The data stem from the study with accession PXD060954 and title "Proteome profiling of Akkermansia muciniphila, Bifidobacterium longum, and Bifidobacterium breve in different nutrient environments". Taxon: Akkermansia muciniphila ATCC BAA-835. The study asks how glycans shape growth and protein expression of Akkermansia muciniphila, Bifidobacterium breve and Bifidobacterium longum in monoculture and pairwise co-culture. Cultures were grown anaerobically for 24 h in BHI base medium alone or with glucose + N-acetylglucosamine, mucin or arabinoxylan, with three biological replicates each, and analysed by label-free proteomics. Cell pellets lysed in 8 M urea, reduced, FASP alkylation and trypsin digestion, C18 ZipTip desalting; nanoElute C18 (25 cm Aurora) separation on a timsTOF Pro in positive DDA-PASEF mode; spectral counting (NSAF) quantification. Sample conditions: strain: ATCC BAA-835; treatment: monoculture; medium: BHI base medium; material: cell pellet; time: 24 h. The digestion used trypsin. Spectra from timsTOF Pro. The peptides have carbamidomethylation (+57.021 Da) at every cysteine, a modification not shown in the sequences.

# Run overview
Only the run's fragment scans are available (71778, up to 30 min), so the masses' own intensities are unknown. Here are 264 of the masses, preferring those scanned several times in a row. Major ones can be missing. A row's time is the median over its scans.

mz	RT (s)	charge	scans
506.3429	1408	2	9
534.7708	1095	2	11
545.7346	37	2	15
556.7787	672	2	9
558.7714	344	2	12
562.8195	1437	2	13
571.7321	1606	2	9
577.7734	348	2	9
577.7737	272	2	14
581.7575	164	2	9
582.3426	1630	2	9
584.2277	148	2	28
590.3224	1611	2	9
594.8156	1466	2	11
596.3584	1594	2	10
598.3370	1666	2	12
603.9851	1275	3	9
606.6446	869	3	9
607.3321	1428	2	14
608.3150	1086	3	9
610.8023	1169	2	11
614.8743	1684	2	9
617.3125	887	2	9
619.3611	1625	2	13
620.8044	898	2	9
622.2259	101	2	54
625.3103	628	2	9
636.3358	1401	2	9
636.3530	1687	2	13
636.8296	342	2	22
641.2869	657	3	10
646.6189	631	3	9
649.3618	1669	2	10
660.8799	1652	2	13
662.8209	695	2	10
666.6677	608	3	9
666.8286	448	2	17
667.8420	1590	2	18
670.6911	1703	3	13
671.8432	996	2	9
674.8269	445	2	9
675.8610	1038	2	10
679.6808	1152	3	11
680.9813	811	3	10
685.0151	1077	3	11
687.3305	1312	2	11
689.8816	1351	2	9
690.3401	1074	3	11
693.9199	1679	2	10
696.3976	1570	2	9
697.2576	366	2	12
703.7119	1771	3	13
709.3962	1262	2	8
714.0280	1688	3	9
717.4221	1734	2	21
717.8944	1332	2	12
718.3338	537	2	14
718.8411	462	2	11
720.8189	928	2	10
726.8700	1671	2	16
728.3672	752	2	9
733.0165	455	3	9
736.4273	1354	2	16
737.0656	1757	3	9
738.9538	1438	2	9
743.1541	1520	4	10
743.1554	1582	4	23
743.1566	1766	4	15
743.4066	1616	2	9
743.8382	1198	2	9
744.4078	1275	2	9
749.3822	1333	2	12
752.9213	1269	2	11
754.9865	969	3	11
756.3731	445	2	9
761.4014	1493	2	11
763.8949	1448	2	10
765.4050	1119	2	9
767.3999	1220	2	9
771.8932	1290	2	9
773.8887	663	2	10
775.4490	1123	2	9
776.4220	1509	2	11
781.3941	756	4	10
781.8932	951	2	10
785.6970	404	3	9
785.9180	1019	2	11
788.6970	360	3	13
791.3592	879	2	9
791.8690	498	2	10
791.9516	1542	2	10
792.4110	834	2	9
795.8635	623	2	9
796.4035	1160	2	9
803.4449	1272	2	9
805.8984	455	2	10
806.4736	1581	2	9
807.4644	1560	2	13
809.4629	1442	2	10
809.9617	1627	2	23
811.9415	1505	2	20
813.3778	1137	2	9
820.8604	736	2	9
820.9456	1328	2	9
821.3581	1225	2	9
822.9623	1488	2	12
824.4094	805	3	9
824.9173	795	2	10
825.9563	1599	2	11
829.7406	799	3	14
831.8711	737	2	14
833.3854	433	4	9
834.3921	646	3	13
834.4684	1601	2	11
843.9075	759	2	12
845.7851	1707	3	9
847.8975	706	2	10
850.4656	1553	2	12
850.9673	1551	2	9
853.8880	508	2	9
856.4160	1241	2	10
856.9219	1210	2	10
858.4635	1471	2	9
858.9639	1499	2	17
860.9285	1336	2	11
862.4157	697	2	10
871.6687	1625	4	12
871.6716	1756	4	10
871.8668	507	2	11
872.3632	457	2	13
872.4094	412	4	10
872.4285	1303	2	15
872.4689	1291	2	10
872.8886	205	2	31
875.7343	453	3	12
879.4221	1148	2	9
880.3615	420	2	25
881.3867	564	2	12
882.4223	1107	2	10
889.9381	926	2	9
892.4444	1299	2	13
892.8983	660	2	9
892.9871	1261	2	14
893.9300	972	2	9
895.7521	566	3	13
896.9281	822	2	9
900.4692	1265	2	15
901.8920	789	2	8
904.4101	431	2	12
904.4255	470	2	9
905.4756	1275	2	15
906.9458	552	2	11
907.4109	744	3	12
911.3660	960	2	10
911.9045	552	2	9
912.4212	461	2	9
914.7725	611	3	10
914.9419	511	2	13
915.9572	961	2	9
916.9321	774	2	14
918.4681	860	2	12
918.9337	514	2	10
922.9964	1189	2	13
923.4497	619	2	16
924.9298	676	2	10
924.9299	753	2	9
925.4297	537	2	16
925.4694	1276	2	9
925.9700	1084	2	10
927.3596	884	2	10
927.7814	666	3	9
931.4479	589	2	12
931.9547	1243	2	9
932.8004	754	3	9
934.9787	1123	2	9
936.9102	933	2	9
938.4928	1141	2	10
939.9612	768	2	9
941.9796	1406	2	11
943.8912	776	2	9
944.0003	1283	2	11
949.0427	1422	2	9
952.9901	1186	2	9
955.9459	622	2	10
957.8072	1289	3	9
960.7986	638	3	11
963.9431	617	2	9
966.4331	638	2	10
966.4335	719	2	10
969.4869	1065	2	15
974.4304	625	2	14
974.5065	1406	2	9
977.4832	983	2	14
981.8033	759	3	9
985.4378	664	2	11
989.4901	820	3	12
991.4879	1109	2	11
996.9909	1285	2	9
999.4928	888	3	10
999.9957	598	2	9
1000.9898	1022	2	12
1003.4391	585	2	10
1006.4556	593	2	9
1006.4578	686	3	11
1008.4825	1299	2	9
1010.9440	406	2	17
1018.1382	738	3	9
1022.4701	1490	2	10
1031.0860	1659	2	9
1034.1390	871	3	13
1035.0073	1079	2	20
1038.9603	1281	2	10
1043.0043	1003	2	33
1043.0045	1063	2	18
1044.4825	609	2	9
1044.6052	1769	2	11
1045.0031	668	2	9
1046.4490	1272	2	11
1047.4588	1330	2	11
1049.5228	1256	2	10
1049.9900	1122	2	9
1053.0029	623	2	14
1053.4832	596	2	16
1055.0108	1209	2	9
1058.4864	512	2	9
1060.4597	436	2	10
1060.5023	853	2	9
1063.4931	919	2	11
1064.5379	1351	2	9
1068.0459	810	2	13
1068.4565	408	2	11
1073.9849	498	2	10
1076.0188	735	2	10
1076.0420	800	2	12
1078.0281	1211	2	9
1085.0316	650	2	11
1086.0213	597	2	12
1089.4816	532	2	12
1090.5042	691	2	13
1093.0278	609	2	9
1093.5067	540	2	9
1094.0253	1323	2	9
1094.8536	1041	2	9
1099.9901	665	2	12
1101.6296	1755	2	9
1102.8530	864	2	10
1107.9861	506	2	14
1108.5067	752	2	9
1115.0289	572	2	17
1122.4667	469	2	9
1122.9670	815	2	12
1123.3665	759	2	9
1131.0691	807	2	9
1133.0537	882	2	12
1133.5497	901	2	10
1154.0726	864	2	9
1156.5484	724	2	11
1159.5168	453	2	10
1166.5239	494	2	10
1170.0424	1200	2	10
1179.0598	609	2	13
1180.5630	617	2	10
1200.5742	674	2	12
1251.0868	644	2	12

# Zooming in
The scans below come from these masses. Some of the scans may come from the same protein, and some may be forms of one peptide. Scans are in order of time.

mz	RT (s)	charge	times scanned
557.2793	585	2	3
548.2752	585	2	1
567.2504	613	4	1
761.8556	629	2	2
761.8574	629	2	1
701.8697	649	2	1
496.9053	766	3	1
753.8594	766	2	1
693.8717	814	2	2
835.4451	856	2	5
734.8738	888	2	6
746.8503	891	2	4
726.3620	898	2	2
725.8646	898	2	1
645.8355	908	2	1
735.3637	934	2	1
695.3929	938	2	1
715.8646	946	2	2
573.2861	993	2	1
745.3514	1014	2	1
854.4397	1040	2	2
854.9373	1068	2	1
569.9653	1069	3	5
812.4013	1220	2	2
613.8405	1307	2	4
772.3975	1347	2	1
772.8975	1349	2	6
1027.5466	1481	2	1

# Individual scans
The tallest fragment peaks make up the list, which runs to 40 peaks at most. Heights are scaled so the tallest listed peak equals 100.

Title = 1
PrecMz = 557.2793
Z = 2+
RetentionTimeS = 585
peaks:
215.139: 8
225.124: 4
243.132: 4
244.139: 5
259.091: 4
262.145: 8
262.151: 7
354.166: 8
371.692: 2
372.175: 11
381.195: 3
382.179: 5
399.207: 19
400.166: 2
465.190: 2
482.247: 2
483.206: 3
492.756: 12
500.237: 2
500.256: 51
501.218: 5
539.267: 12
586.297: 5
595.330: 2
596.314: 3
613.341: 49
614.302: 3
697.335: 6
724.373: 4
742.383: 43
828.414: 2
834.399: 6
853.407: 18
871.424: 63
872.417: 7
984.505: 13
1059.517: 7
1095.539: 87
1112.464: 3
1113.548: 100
Annotation: a2 215.14 | b2-H2O 225.12 | b2 243.13 | y2-H2O 244.14 | int(EE) 259.09 | y2 262.15 | b3-H2O 354.17 | y6++ 371.69 | b3 372.18 | y3-H2O 381.20 | y3-NH3 382.18 | y3 399.21 | y4-H2O 482.25 | b4-H2O 483.21 | y8++ 492.76 | y4 500.26 | b4 501.22 | y5-H2O 595.33 | y5-NH3 596.31 | y5 613.34 | b5 614.30 | b6-H2O 697.34 | y6-H2O 724.37 | y6 742.38 | b7-H2O 834.40 | y7-H2O 853.41 | y7 871.42 | y8 984.51 | parent 1113.55
Sequence: ELEELTHSR [confident, 99%]

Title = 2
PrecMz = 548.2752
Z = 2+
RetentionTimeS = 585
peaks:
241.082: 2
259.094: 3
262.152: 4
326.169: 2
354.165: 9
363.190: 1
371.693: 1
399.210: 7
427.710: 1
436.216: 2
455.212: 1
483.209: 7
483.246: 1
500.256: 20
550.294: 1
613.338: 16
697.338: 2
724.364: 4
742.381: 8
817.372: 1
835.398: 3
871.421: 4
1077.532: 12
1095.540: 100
Annotation: nothing assigned
Sequence: no confident match

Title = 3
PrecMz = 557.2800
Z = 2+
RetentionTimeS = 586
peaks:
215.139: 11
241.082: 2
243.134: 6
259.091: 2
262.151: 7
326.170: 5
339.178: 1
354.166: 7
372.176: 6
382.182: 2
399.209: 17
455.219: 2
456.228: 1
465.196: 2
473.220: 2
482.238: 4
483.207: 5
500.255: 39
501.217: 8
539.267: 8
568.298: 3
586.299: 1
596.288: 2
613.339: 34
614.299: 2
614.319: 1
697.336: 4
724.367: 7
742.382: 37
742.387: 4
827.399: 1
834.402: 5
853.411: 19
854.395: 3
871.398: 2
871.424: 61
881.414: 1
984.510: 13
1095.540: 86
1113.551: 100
Same precursor as scan 1 and at about the same time. The peaks in common include that scan's b5, y2, y3, y4, y5, y6, y7 and y8.
Annotation: a2 215.14 | int(EE-H2O) 241.08 | b2 243.13 | int(EE) 259.09 | y2 262.15 | b3-H2O 354.17 | b3 372.18 | y3-NH3 382.18 | y3 399.21 | a4 473.22 | b4-H2O 483.21 | y4 500.26 | b4 501.22 | b5-H2O 596.29 | y5 613.34 | b5 614.30 | b6-H2O 697.34 | y6-H2O 724.37 | y6 742.38 | b7-H2O 834.40 | y7-H2O 853.41 | y7-NH3 854.40 | y7 871.42 | y8 984.51 | parent 1113.55
Sequence: ELEELTHSR [confident, 99%]

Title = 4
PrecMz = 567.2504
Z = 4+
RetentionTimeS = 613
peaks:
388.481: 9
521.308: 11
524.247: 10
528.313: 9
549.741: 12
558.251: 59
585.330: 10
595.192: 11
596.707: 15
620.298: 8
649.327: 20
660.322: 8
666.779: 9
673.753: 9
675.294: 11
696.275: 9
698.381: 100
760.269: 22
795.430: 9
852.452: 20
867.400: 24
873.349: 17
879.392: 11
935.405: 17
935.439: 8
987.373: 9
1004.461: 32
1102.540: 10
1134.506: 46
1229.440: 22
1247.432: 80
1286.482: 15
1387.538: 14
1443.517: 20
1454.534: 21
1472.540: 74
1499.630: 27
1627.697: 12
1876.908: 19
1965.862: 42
Annotation: nothing assigned
Sequence: no confident match

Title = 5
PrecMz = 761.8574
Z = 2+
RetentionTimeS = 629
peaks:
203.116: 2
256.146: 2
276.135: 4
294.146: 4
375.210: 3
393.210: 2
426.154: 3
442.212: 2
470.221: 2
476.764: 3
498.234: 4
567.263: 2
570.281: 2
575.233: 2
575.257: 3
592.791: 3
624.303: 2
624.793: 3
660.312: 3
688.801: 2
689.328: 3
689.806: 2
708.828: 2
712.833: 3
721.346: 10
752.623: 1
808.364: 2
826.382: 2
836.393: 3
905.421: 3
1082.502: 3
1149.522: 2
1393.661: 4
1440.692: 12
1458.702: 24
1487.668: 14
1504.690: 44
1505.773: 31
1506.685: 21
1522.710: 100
Annotation: b2 276.14 | y2 294.15 | b3 375.21 | y4 498.23 | y11++ 624.30 | b12++ 688.80 | b6 689.33 | b7-H2O 808.36 | b7 826.38 | y8 905.42 | b10 1082.50 | parent 1522.71
Sequence: QFVQDAHQAGFM[Oxidation]K [probable, 90%]

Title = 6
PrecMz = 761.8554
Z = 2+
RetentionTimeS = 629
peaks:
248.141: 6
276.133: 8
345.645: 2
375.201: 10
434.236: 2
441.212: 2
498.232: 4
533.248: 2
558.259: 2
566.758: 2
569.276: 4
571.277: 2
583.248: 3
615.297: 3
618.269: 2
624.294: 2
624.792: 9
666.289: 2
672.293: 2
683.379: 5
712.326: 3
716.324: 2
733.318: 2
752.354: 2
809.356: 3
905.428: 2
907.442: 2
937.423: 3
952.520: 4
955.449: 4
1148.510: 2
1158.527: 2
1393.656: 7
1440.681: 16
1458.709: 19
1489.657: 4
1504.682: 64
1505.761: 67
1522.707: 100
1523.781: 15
The same precursor as scan 5 and at about the same time. Shared peaks include scan 5's b2, b3, y4, y8 and y11++.
Annotation: a2 248.14 | b2 276.13 | b3 375.20 | y4-CH4SO 434.24 | y3 441.21 | y4 498.23 | b10-NH3++ 533.25 | y5 569.28 | y11++ 624.29 | b6-NH3 672.29 | b7-NH3 809.36 | y8 905.43 | b8-NH3 937.42 | y10 1148.51 | parent 1522.71
Sequence: QFVQDAHQAGFM[Oxidation]K [probable, 90%]

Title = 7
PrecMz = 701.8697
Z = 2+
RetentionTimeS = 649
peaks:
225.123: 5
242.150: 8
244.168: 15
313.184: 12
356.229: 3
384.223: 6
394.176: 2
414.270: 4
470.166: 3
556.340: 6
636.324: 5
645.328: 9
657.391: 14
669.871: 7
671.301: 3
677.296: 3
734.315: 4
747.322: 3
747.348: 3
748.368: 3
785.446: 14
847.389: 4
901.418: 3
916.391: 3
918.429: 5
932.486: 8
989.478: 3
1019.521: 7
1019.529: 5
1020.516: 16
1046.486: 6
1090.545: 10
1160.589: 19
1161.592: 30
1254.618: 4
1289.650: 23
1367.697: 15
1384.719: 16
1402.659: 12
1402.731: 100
Annotation: b2-NH3 225.12 | b2 242.15 | y2 244.17 | b3 313.18 | a4 356.23 | b4 384.22 | y4 414.27 | y6 556.34 | y13-H2O++ 636.32 | y13++ 645.33 | y7 657.39 | parent-CH4SO++ 669.87 | y8 785.45 | b8 847.39 | b9-NH3 901.42 | b9 918.43 | y9 932.49 | b10 989.48 | y10 1019.52 | b11 1046.49 | y11 1090.55 | y12 1161.59 | y13 1289.65 | parent 1402.73
Sequence: IQAASM[Oxidation]QTAAGIPK [confident, 99%]

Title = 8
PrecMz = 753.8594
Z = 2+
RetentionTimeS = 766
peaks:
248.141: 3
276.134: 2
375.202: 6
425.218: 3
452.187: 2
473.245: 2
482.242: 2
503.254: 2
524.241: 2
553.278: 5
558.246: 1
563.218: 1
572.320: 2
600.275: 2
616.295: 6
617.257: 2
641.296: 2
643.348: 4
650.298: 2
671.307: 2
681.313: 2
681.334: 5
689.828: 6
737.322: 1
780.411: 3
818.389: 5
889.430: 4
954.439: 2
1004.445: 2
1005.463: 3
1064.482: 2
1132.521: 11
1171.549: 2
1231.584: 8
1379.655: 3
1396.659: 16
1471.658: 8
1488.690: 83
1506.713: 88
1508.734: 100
Relative to scan 6, this peptide measures about 15.99 Da lighter. Recurring here: that scan's b2 and b3. Moved by the same mass: scan 6's y3 to 425.22, y4 to 482.24, y5 to 553.28, y8 to 889.43, y10 to 1132.52.
Annotation: a2 248.14 | b2 276.13 | b3 375.20 | y3 425.22 | int(QDAH) 452.19 | y4 482.24 | b4 503.25 | y5 553.28 | y10-NH3++ 558.25 | b5-H2O 600.28 | y11++ 616.30 | b6-H2O 671.31 | y12-NH3++ 681.31 | y6 681.33 | y12++ 689.83 | y7 818.39 | y8 889.43 | b8 954.44 | y9 1004.45 | b10-H2O 1064.48 | y10 1132.52 | y11 1231.58 | parent 1506.71
Sequence: QFVQDAHQAGFMK [confident, 99%]

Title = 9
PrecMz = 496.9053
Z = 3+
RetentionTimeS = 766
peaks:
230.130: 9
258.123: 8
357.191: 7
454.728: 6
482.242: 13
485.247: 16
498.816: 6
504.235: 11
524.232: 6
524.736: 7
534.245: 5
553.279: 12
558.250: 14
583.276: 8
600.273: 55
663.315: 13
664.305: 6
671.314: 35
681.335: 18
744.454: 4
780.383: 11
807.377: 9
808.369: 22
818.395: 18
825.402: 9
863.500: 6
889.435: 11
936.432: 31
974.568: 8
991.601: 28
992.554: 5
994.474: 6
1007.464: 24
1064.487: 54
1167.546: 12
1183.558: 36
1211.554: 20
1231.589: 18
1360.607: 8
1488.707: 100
Against scan 8, this peptide measures about 18.01 Da lighter. Shared peaks include that scan's y4, y5, y6, y7 and y8. Moved by the same mass: scan 8's b8 to 936.43.
Annotation: b2-H2O 258.12 | b3-H2O 357.19 | y4 482.24 | b4-H2O 485.25 | b9++ 504.24 | b10-NH3++ 524.23 | b10-NH3++ isotope 524.74 | y5 553.28 | b5 600.27 | y6-NH3 664.31 | b6 671.31 | y6 681.34 | b7 808.37 | y7 818.40 | y8 889.44 | b8 936.43 | b9 1007.46 | b10 1064.49 | a11 1183.56 | b11 1211.55 | parent 1488.71
Sequence: QFVQD[Dehydrated]AHQAGFMK [likely, 80%]

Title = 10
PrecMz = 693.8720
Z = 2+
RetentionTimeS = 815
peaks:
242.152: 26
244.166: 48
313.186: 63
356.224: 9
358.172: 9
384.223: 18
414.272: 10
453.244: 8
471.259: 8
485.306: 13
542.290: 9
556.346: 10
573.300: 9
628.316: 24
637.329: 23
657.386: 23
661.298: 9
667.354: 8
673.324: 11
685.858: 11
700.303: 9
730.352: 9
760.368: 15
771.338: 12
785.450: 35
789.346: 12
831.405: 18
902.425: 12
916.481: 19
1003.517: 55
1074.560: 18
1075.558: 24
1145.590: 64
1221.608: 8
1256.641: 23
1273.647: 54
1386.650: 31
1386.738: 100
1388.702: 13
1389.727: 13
Against scan 7, this peptide measures about 16.00 Da lighter. Recurring here: that scan's b2, b3, b4, y2, y4, y6, y7 and y8. Shifted by that mass: scan 7's b8 to 831.41, b9 to 902.43, y9 to 916.48, y10 to 1003.52, y11 to 1074.56.
Annotation: b2 242.15 | y2 244.17 | b3 313.19 | int(QAAS) 358.17 | b4 384.22 | y4 414.27 | b5-H2O 453.24 | b5 471.26 | y5 485.31 | y6 556.35 | y12++ 573.30 | y13-H2O++ 628.32 | y13++ 637.33 | y7 657.39 | b7 730.35 | y8 785.45 | b8 831.41 | b9 902.43 | y9 916.48 | y10 1003.52 | y11 1074.56 | y11 isotope 1075.56 | y12 1145.59 | y13-NH3 1256.64 | y13 1273.65 | parent 1386.74
Sequence: IQAASMQTAAGIPK [confident, 99%]

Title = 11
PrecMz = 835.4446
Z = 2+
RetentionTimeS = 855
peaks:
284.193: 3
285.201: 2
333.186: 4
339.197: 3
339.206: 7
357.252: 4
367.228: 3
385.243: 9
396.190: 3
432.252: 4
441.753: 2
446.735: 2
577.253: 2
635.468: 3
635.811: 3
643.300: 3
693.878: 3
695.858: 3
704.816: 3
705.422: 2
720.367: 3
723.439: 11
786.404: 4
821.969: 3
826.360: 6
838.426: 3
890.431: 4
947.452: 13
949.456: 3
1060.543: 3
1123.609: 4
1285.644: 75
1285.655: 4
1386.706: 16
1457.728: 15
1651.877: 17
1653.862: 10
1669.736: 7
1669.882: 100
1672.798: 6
Annotation: b3 284.19 | y3 333.19 | b4-H2O 367.23 | b4 385.24 | y4 432.25 | b7-H2O 705.42 | y14-H2O++ 720.37 | b7 723.44 | y8 890.43 | y9 947.45 | y10 1060.54 | b11 1123.61 | y12 1285.66 | y13 1386.71 | y14 1457.73 | parent 1669.88
Sequence: VIATPQLGNTQDVSAR [confident, 99%]

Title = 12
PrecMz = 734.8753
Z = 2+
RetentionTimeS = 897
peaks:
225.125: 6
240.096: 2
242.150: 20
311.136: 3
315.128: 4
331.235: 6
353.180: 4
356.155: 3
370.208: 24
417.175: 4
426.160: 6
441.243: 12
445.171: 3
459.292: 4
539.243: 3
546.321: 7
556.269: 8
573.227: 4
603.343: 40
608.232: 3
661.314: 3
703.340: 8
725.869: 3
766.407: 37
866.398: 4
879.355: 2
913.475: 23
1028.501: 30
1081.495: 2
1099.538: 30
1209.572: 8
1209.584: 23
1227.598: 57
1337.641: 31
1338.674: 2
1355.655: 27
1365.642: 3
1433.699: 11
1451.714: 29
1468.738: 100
Annotation: b2-NH3 225.13 | b2 242.15 | int(FY) 311.14 | int(QAD) 315.13 | y3 331.24 | b3-NH3 353.18 | b3 370.21 | b4 441.24 | y4 459.29 | b5-NH3 539.24 | y5 546.32 | b5 556.27 | y6 603.34 | b6 703.34 | parent-H2O++ 725.87 | y7 766.41 | b7 866.40 | y8 913.48 | y9 1028.50 | y10 1099.54 | y11-H2O 1209.58 | y11 1227.60 | y12-H2O 1337.64 | y12 1355.66 | parent 1468.74
Sequence: LQQADFYGSQALK [confident, 99%]

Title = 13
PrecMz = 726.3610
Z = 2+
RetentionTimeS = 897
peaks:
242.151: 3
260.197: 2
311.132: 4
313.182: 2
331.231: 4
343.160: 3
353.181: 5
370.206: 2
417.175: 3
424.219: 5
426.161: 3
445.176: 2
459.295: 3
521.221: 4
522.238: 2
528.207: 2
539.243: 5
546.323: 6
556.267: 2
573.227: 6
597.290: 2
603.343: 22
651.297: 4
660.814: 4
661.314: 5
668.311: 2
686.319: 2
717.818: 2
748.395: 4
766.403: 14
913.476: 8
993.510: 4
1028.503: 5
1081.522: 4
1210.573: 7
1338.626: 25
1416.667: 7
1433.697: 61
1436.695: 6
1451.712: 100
Compared with scan 12, the neutral mass is about 17.03 Da lighter. Shared peaks include scan 12's b2, y3, y4, y5, y6, y7, y8 and y9. Moved by the same mass: that scan's b3 to 353.18, b4 to 424.22, b5 to 539.24, b6 to 686.32, y11 to 1210.57.
Annotation: b2 242.15 | y2 260.20 | int(QQ[Ammonia-loss]A) 311.13 | y3 331.23 | b3 353.18 | b4 424.22 | int(QQ[Ammonia-loss]AD) 426.16 | y4 459.30 | b5 539.24 | y5 546.32 | y6 603.34 | y12-H2O++ 660.81 | y12-NH3++ 661.31 | b6-H2O 668.31 | b6 686.32 | y7-H2O 748.40 | y7 766.40 | y8 913.48 | y9 1028.50 | y10-H2O 1081.52 | y11 1210.57 | y12 1338.63 | parent 1451.71
Sequence: LQQ[Ammonia-loss]ADFYGSQALK [likely, 65%]; alternatively LQ[Ammonia-loss]QADFYGSQALK [unlikely, 5%]
Same sequence; the site is what is uncertain.

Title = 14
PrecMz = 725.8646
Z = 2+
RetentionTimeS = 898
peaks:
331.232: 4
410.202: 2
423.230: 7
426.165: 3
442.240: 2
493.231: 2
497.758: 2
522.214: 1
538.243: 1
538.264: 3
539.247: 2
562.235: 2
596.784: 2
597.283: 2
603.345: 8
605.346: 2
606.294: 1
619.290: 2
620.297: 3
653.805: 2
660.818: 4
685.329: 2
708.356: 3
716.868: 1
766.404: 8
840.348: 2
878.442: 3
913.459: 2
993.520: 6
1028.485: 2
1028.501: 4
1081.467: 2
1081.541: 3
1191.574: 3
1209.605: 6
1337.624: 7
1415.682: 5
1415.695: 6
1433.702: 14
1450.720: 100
Annotation: nothing assigned
Sequence: no reliable match

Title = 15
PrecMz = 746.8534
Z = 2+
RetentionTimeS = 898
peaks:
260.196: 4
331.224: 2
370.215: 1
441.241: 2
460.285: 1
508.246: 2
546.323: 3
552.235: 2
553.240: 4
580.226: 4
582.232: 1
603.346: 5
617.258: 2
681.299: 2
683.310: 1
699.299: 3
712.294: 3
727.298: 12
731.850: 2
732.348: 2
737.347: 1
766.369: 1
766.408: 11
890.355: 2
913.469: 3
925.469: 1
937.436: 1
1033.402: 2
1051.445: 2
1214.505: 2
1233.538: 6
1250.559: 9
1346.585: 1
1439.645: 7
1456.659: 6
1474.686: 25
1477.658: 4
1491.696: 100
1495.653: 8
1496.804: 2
Relative to scan 12, the neutral mass is about 23.96 Da heavier. Shared peaks include scan 12's b3, b4, y5, y6, y7 and y8. Shifted by that mass: scan 12's b5 to 580.23, b6 to 727.30, b7 to 890.36.
Annotation: y2 260.20 | b3 370.22 | b4 441.24 | y5 546.32 | a5 552.24 | y10-H2O++ 553.24 | b5 580.23 | y6 603.35 | y12-H2O++ 681.30 | a6 699.30 | b6 727.30 | y7 766.41 | b7 890.36 | y8 913.47 | y11-H2O 1233.54 | b12 1346.59
Sequence: LQQADFYGSQALK and an aluminium ion in place of three protons (+23.958 Da), position not fixed by the fragments [probable, 90%]

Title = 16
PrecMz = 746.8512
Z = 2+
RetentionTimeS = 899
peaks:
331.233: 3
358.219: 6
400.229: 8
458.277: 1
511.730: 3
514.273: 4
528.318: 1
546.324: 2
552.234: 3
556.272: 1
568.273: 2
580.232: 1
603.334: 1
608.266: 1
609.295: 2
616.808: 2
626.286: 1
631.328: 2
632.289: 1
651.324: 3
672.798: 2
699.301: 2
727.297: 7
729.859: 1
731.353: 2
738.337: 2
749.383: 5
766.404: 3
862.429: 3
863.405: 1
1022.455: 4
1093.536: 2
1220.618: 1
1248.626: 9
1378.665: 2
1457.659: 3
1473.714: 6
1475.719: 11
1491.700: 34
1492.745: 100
Annotation: y3 331.23 | y5-H2O 528.32 | y5 546.32 | a5 552.23 | b5 580.23 | y11++ 626.29 | a6 699.30 | b6 727.30 | parent-NH3++ 738.34 | y7-NH3 749.38 | y7 766.40
Sequence: LQQADFYGSQALK with an aluminium ion in place of three protons (+23.958 Da) (unlocalised) [possible, 40%]

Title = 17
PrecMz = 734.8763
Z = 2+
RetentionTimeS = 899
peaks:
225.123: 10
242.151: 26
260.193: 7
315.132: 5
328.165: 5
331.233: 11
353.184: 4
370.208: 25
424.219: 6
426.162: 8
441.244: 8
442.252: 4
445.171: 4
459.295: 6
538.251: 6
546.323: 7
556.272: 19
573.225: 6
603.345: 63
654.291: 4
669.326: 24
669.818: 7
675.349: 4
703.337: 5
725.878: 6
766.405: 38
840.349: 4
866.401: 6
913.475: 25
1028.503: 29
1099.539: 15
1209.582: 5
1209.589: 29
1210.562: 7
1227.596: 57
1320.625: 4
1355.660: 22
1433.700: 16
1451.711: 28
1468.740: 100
Same precursor as scan 12 and at about the same time. Shared peaks include scan 12's y5, y6, y7, y8, y9, y10, y11 and y12.
Annotation: b2-NH3 225.12 | b2 242.15 | y2 260.19 | y3 331.23 | b3-NH3 353.18 | b3 370.21 | b4-NH3 424.22 | int(DFY) 426.16 | b4 441.24 | y4 459.30 | y5 546.32 | b5 556.27 | y6 603.35 | y12-H2O++ 669.33 | y12-NH3++ 669.82 | a6 675.35 | b6 703.34 | y7 766.41 | b7 866.40 | y8 913.48 | y9 1028.50 | y10 1099.54 | y11-H2O 1209.59 | y11-NH3 1210.56 | y11 1227.60 | y12 1355.66 | parent 1468.74
Sequence: LQQADFYGSQALK [confident, 99%]

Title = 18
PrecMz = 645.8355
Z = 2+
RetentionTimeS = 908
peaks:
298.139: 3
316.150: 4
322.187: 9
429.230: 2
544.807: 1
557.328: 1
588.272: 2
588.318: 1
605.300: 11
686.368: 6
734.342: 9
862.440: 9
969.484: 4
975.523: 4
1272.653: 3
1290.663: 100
Annotation: b3-H2O 298.14 | b3 316.15 | y2 322.19 | b4 429.23 | y9++ 544.81 | b5 557.33 | y5-NH3 588.27 | y10++ 588.32 | y5 605.30 | b6 686.37 | y6 734.34 | y7 862.44 | b9 969.48 | y8 975.52 | parent 1290.66
Sequence: DSLLKEPADFR [confident, 99%]

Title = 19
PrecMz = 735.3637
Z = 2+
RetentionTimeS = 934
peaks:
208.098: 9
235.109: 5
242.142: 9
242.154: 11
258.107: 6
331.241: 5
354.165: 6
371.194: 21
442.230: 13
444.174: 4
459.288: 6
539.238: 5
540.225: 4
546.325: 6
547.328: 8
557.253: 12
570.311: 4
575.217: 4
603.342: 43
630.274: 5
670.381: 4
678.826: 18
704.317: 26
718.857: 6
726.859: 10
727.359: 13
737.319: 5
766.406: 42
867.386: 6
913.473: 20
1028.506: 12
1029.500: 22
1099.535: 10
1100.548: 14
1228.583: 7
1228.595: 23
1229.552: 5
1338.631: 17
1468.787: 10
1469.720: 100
Against scan 17, this peptide measures about 0.97 Da heavier. Shared peaks include scan 17's b2, y4, y5, y6, y7, y8, y9 and y10. Moved by the same mass: that scan's b4 to 442.23, b5 to 557.25, b6 to 704.32, b7 to 867.39, y11 to 1228.58.
Annotation: b2 242.15 | int(QQ[Deamidated]) 258.11 | b3-NH3 354.17 | b3 371.19 | b4 442.23 | int(QQ[Deamidated]AD) 444.17 | y4 459.29 | b5-H2O 539.24 | b5-NH3 540.23 | y5 546.33 | b5 557.25 | y6 603.34 | y12++ 678.83 | b6 704.32 | parent-NH3++ 726.86 | parent-NH3++ isotope 727.36 | y7 766.41 | b7 867.39 | y8 913.47 | y9 1028.51 | y10 1099.54 | y11 1228.58 | y12-H2O 1338.63 | parent 1469.72
Sequence: LQQ[Deamidated]ADFYGSQALK [probable, 95%]

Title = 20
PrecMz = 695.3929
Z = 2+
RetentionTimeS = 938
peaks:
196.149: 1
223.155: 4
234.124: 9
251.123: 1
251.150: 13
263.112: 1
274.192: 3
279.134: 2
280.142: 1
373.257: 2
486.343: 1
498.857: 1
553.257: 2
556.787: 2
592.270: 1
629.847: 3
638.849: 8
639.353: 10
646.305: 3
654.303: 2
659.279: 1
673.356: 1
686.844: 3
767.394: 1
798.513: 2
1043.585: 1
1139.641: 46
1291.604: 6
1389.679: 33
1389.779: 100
Annotation: a2 223.16 | b2 251.15 | y2 274.19 | y3 373.26 | y4 486.34 | b5 592.27 | y11-H2O++ 629.85 | y11++ 638.85 | y11++ isotope 639.35 | y7 798.51 | y10 1139.64 | parent 1389.78
Sequence: LHPDEAQLIVVR [confident, 99%]

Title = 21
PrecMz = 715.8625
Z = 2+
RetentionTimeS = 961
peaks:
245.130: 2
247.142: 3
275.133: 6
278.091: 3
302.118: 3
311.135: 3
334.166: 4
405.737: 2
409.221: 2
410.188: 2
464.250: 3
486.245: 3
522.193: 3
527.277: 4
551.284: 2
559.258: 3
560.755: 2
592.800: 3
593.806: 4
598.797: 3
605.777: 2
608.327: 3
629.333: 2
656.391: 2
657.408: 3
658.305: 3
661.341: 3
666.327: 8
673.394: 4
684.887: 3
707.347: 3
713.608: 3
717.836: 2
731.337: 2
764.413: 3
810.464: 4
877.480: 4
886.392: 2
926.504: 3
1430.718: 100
Annotation: nothing assigned
Sequence: unassigned

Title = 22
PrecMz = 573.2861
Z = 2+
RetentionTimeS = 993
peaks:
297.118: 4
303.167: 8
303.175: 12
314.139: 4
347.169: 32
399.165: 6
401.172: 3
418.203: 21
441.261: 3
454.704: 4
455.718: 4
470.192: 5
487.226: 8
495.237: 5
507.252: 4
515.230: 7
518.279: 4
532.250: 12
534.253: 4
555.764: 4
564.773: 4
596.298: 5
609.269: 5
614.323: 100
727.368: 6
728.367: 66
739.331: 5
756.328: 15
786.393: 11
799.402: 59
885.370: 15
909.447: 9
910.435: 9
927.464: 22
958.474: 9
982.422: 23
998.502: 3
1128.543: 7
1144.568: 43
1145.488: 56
Annotation: nothing assigned
Sequence: no reliable match

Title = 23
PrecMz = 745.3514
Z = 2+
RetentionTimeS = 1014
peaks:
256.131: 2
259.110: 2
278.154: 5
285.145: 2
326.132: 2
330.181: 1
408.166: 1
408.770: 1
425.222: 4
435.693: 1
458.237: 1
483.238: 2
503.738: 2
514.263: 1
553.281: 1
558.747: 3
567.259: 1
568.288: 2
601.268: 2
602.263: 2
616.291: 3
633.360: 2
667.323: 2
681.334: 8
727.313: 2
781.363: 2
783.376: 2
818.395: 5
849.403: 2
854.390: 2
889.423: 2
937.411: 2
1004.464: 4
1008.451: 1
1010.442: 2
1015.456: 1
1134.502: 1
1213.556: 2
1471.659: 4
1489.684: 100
Relative to scan 8, the neutral mass is about 17.02 Da lighter. The peaks in common include that scan's y3, y5, y6, y7, y8, y9 and y11++. Shifted by that mass: that scan's b8 to 937.41.
Annotation: b2 259.11 | y2 278.15 | a3 330.18 | y3 425.22 | y5 553.28 | b5 601.27 | y11++ 616.29 | y6 681.33 | y7 818.40 | y8 889.42 | b8 937.41 | y9 1004.46 | b9 1008.45 | y11-H2O 1213.56 | parent 1489.68
Sequence: [Gln->pyro-Glu]-QFVQDAHQAGFMK [probable, 90%]

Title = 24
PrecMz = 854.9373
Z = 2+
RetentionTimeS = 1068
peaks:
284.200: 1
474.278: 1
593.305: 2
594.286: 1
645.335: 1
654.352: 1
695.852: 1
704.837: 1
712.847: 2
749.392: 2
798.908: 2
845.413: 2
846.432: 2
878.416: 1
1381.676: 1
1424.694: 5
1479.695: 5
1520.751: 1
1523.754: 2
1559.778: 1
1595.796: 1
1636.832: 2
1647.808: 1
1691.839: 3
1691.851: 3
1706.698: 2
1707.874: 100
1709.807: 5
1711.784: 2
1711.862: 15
Annotation: b3 284.20 | y3 474.28 | y11++ 712.85 | b7 749.39 | y11 1424.69 | y12 1523.75 | y13 1636.83 | parent 1707.87
Sequence: ALVQAHEELNEWIR picked at isotope +1 [likely, 75%]

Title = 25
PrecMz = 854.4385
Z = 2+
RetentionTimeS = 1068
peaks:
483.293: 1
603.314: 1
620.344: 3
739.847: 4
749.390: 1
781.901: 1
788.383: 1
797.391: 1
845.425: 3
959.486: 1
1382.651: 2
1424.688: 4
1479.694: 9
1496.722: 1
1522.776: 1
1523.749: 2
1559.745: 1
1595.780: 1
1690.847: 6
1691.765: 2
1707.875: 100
Annotation: b5 483.29 | y4 603.31 | b6 620.34 | b7 749.39 | parent-H2O++ 845.43 | y7 959.49 | y11 1424.69 | y12 1523.75 | parent 1707.88
Sequence: ALVQAHEELNEWIR [probable, 90%]

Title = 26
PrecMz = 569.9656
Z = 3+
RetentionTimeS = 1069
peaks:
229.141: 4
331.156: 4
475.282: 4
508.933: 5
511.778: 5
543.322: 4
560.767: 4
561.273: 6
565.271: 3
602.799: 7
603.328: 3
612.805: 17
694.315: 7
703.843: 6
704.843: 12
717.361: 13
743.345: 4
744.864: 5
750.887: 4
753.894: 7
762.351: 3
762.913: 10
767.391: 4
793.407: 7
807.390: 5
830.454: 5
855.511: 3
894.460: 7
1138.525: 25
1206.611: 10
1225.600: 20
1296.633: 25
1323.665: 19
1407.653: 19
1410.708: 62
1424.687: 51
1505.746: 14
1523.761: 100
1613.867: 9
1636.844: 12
Same neutral mass as scan 25, in a different charge state and at about the same time. Shared peaks include that scan's y4, y11 and y12.
Annotation: y4 603.33 | y11-H2O++ 703.84 | y5 717.36 | b13++ 767.39 | y6 830.45 | y9 1225.60 | y10 1296.63 | y11-NH3 1407.65 | y11 1424.69 | y12-H2O 1505.75 | y12 1523.76 | y13 1636.84
Sequence: ALVQAHEELNEWIR [confident, 99%]

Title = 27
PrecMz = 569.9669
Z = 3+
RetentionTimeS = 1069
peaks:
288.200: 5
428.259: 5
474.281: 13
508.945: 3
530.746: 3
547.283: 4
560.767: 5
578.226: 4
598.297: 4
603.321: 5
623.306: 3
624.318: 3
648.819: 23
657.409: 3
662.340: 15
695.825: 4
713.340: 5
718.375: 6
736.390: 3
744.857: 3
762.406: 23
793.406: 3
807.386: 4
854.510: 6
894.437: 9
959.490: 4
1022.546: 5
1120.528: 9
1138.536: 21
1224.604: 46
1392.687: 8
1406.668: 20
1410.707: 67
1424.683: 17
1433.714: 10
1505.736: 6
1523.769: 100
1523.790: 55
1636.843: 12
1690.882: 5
The same precursor as scan 26 and at about the same time. Recurring here: that scan's y4, y11, y12 and y13.
Annotation: y2 288.20 | y3 474.28 | y4 603.32 | y10++ 648.82 | y7 959.49 | y11-H2O 1406.67 | y11 1424.68 | y12-H2O 1505.74 | y12 1523.77 | y13 1636.84
Sequence: ALVQAHEELNEWIR [confident, 99%]

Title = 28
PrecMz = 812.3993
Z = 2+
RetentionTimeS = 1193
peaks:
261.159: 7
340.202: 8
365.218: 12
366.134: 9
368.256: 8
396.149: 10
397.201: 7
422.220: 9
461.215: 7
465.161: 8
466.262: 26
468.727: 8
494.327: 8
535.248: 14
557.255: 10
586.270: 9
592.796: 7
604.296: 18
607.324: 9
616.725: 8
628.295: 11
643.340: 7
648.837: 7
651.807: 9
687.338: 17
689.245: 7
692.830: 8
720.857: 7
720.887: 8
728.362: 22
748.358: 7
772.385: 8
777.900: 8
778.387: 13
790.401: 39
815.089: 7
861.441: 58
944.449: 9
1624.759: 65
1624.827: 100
Annotation: nothing assigned
Sequence: no reliable match

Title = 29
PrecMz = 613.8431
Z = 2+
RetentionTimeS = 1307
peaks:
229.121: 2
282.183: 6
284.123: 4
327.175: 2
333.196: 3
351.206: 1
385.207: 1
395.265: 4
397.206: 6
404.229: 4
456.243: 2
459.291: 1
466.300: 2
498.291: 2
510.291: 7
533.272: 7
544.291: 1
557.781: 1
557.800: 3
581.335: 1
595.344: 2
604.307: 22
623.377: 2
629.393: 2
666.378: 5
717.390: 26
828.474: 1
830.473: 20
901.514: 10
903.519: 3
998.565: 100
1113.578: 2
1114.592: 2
Annotation: b2 229.12 | int(PAL) 282.18 | int(DPA) 284.12 | y2 333.20 | int(IAEA) 385.21 | int(PALI) 395.27 | b4 397.21 | y3 404.23 | int(PALIA) 466.30 | b5 510.29 | y4 533.27 | int(PALIAE) 595.34 | y5 604.31 | b6 623.38 | y6 717.39 | y7 830.47 | y8 901.51 | y9 998.57 | y10 1113.58
Sequence: IDPALIAEAWK [confident, 99%]

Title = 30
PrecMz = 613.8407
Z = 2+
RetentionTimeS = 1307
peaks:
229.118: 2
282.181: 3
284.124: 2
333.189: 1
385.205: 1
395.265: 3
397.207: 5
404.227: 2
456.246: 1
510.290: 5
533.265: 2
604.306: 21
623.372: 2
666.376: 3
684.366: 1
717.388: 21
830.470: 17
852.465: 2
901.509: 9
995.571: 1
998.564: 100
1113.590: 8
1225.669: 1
The same precursor as scan 29 and at about the same time. The peaks in common include that scan's y3, y4, y5, y6, y7, y8, y9 and y10.
Annotation: b2 229.12 | int(PAL) 282.18 | int(DPA) 284.12 | y2 333.19 | int(IAEA) 385.21 | int(PALI) 395.27 | b4 397.21 | y3 404.23 | b5 510.29 | y4 533.27 | y5 604.31 | b6 623.37 | y6 717.39 | y7 830.47 | y8 901.51 | y9 998.56 | y10 1113.59
Sequence: IDPALIAEAWK [confident, 99%]

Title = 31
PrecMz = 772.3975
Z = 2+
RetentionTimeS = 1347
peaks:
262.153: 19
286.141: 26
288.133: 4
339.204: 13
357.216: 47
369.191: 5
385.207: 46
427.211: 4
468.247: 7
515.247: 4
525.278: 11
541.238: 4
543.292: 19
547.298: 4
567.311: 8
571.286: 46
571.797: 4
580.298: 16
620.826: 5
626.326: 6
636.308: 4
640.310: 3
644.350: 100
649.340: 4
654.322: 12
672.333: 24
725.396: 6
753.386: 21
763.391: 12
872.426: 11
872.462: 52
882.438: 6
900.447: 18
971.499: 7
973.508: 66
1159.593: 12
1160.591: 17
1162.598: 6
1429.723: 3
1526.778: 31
Annotation: y2 262.15 | b3 286.14 | int(WT) 288.13 | a4 357.22 | b4 385.21 | a5 543.29 | y4 547.30 | b5 571.29 | y9++ 580.30 | y10-H2O++ 620.83 | y5 644.35 | y11-H2O++ 649.34 | b6-H2O 654.32 | b6 672.33 | b7-H2O 753.39 | parent-H2O++ 763.39 | y7 872.46 | b8-H2O 882.44 | b8 900.45 | y8 973.51 | y9 1159.59 | y9 isotope 1160.59
Sequence: LDGVWTVEPWVSR [confident, 99%]

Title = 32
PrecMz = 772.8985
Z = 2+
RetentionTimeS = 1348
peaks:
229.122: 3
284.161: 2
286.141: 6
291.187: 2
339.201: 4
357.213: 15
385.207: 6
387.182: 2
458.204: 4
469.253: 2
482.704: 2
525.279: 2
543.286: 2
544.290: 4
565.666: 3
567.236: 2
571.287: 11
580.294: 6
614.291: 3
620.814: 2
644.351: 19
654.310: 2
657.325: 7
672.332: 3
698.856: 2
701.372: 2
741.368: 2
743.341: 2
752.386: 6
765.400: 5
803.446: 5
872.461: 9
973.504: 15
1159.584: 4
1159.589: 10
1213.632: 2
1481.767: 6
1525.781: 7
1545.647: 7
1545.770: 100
Annotation: b3 286.14 | a4 357.21 | b4 385.21 | int(DGVW) 458.20 | b5 571.29 | y9++ 580.29 | y5 644.35 | b6 672.33 | y7 872.46 | y8 973.50 | y9 1159.59
Sequence: LDGVWTVEPWVSR picked at isotope +1 [confident, 99%]

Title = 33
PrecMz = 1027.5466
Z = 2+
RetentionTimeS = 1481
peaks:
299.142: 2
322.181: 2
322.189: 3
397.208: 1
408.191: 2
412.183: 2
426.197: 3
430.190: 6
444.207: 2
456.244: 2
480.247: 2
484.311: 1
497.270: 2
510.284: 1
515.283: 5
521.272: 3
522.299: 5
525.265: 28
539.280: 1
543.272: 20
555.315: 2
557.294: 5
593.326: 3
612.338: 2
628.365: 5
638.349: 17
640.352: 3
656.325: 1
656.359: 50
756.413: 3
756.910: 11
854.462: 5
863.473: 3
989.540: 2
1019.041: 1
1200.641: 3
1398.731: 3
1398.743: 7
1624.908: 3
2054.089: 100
Annotation: y2 322.19 | b5-H2O 412.18 | b5 430.19 | a6 515.28 | y4 522.30 | b6-H2O 525.27 | b6 543.27 | a7 628.37 | b7-H2O 638.35 | b7 656.36 | y13++ 756.41 | b9 854.46 | y15++ 863.47 | y8 989.54 | parent-NH3++ 1019.04 | y10 1200.64 | y12 1398.74 | y14 1624.91 | parent 2054.09
Sequence: GGDVTILPTPNPEQLSLFR [probable, 90%]

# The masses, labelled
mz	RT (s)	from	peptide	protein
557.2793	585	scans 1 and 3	ELEELTHSR	Putative substrate-binding protein of aliphatic sulfonate ABC transporter (B2UND5)
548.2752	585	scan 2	unknown	-
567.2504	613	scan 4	unknown	-
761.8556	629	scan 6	QFVQDAHQAGFM[Oxidation]K	Putative substrate-binding protein of aliphatic sulfonate ABC transporter (B2UND5)
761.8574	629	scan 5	QFVQDAHQAGFM[Oxidation]K	Putative substrate-binding protein of aliphatic sulfonate ABC transporter (B2UND5)
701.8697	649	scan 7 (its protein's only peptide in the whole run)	IQAASM[Oxidation]QTAAGIPK	Insulinase family protein (A0AAP8T9T0) (rests on one peptide)
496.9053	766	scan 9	QFVQD[Dehydrated]AHQAGFMK (uncertain)	Putative substrate-binding protein of aliphatic sulfonate ABC transporter (B2UND5), if the peptide is right
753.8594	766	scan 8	QFVQDAHQAGFMK	Putative substrate-binding protein of aliphatic sulfonate ABC transporter (B2UND5)
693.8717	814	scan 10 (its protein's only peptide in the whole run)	IQAASMQTAAGIPK	Insulinase family protein (A0AAP8T9T0) (rests on one peptide)
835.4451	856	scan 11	VIATPQLGNTQDVSAR	Putative substrate-binding protein of aliphatic sulfonate ABC transporter (B2UND5)
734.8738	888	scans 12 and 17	LQQADFYGSQALK	Mucin-associated surface protein (MASP) (B2UQG4)
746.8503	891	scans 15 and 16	LQQADFYGSQALK plus an aluminium ion in place of three protons (+23.958 Da), site not determined	Mucin-associated surface protein (MASP) (B2UQG4)
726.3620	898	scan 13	LQQ[Ammonia-loss]ADFYGSQALK (uncertain)	Mucin-associated surface protein (MASP) (B2UQG4), if the peptide is right
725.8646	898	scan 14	unknown	-
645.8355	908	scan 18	DSLLKEPADFR	Putative substrate-binding protein of aliphatic sulfonate ABC transporter (B2UND5)
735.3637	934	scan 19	LQQ[Deamidated]ADFYGSQALK	Mucin-associated surface protein (MASP) (B2UQG4)
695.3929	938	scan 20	LHPDEAQLIVVR	Putative substrate-binding protein of aliphatic sulfonate ABC transporter (B2UND5)
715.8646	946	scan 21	unknown	-
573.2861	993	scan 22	unknown	-
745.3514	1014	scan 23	[Gln->pyro-Glu]-QFVQDAHQAGFMK	Putative substrate-binding protein of aliphatic sulfonate ABC transporter (B2UND5)
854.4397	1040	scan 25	ALVQAHEELNEWIR	Putative substrate-binding protein of aliphatic sulfonate ABC transporter (B2UND5)
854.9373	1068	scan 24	ALVQAHEELNEWIR picked at isotope +1 (uncertain)	Putative substrate-binding protein of aliphatic sulfonate ABC transporter (B2UND5), if the peptide is right
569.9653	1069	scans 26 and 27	ALVQAHEELNEWIR	Putative substrate-binding protein of aliphatic sulfonate ABC transporter (B2UND5)
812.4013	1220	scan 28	unknown	-
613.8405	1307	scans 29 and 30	IDPALIAEAWK	Putative substrate-binding protein of aliphatic sulfonate ABC transporter (B2UND5)
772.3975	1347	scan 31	LDGVWTVEPWVSR	Putative substrate-binding protein of aliphatic sulfonate ABC transporter (B2UND5)
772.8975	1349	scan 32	LDGVWTVEPWVSR picked at isotope +1	Putative substrate-binding protein of aliphatic sulfonate ABC transporter (B2UND5)
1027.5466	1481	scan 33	GGDVTILPTPNPEQLSLFR	Putative substrate-binding protein of aliphatic sulfonate ABC transporter (B2UND5)

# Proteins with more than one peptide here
- Scans 1, 3, 5, 6, 8, 11, 18, 20, 23, 25, 26, 27, 29, 30, 31, 32 and 33: 9 peptides of Putative substrate-binding protein of aliphatic sulfonate ABC transporter (Amuc_0409, B2UND5). These scans cover residues 136-146, 149-164, 178-196, 200-212, 249-294 and 309-321 of its 348 residues. Scans 9 and 24 may belong here too.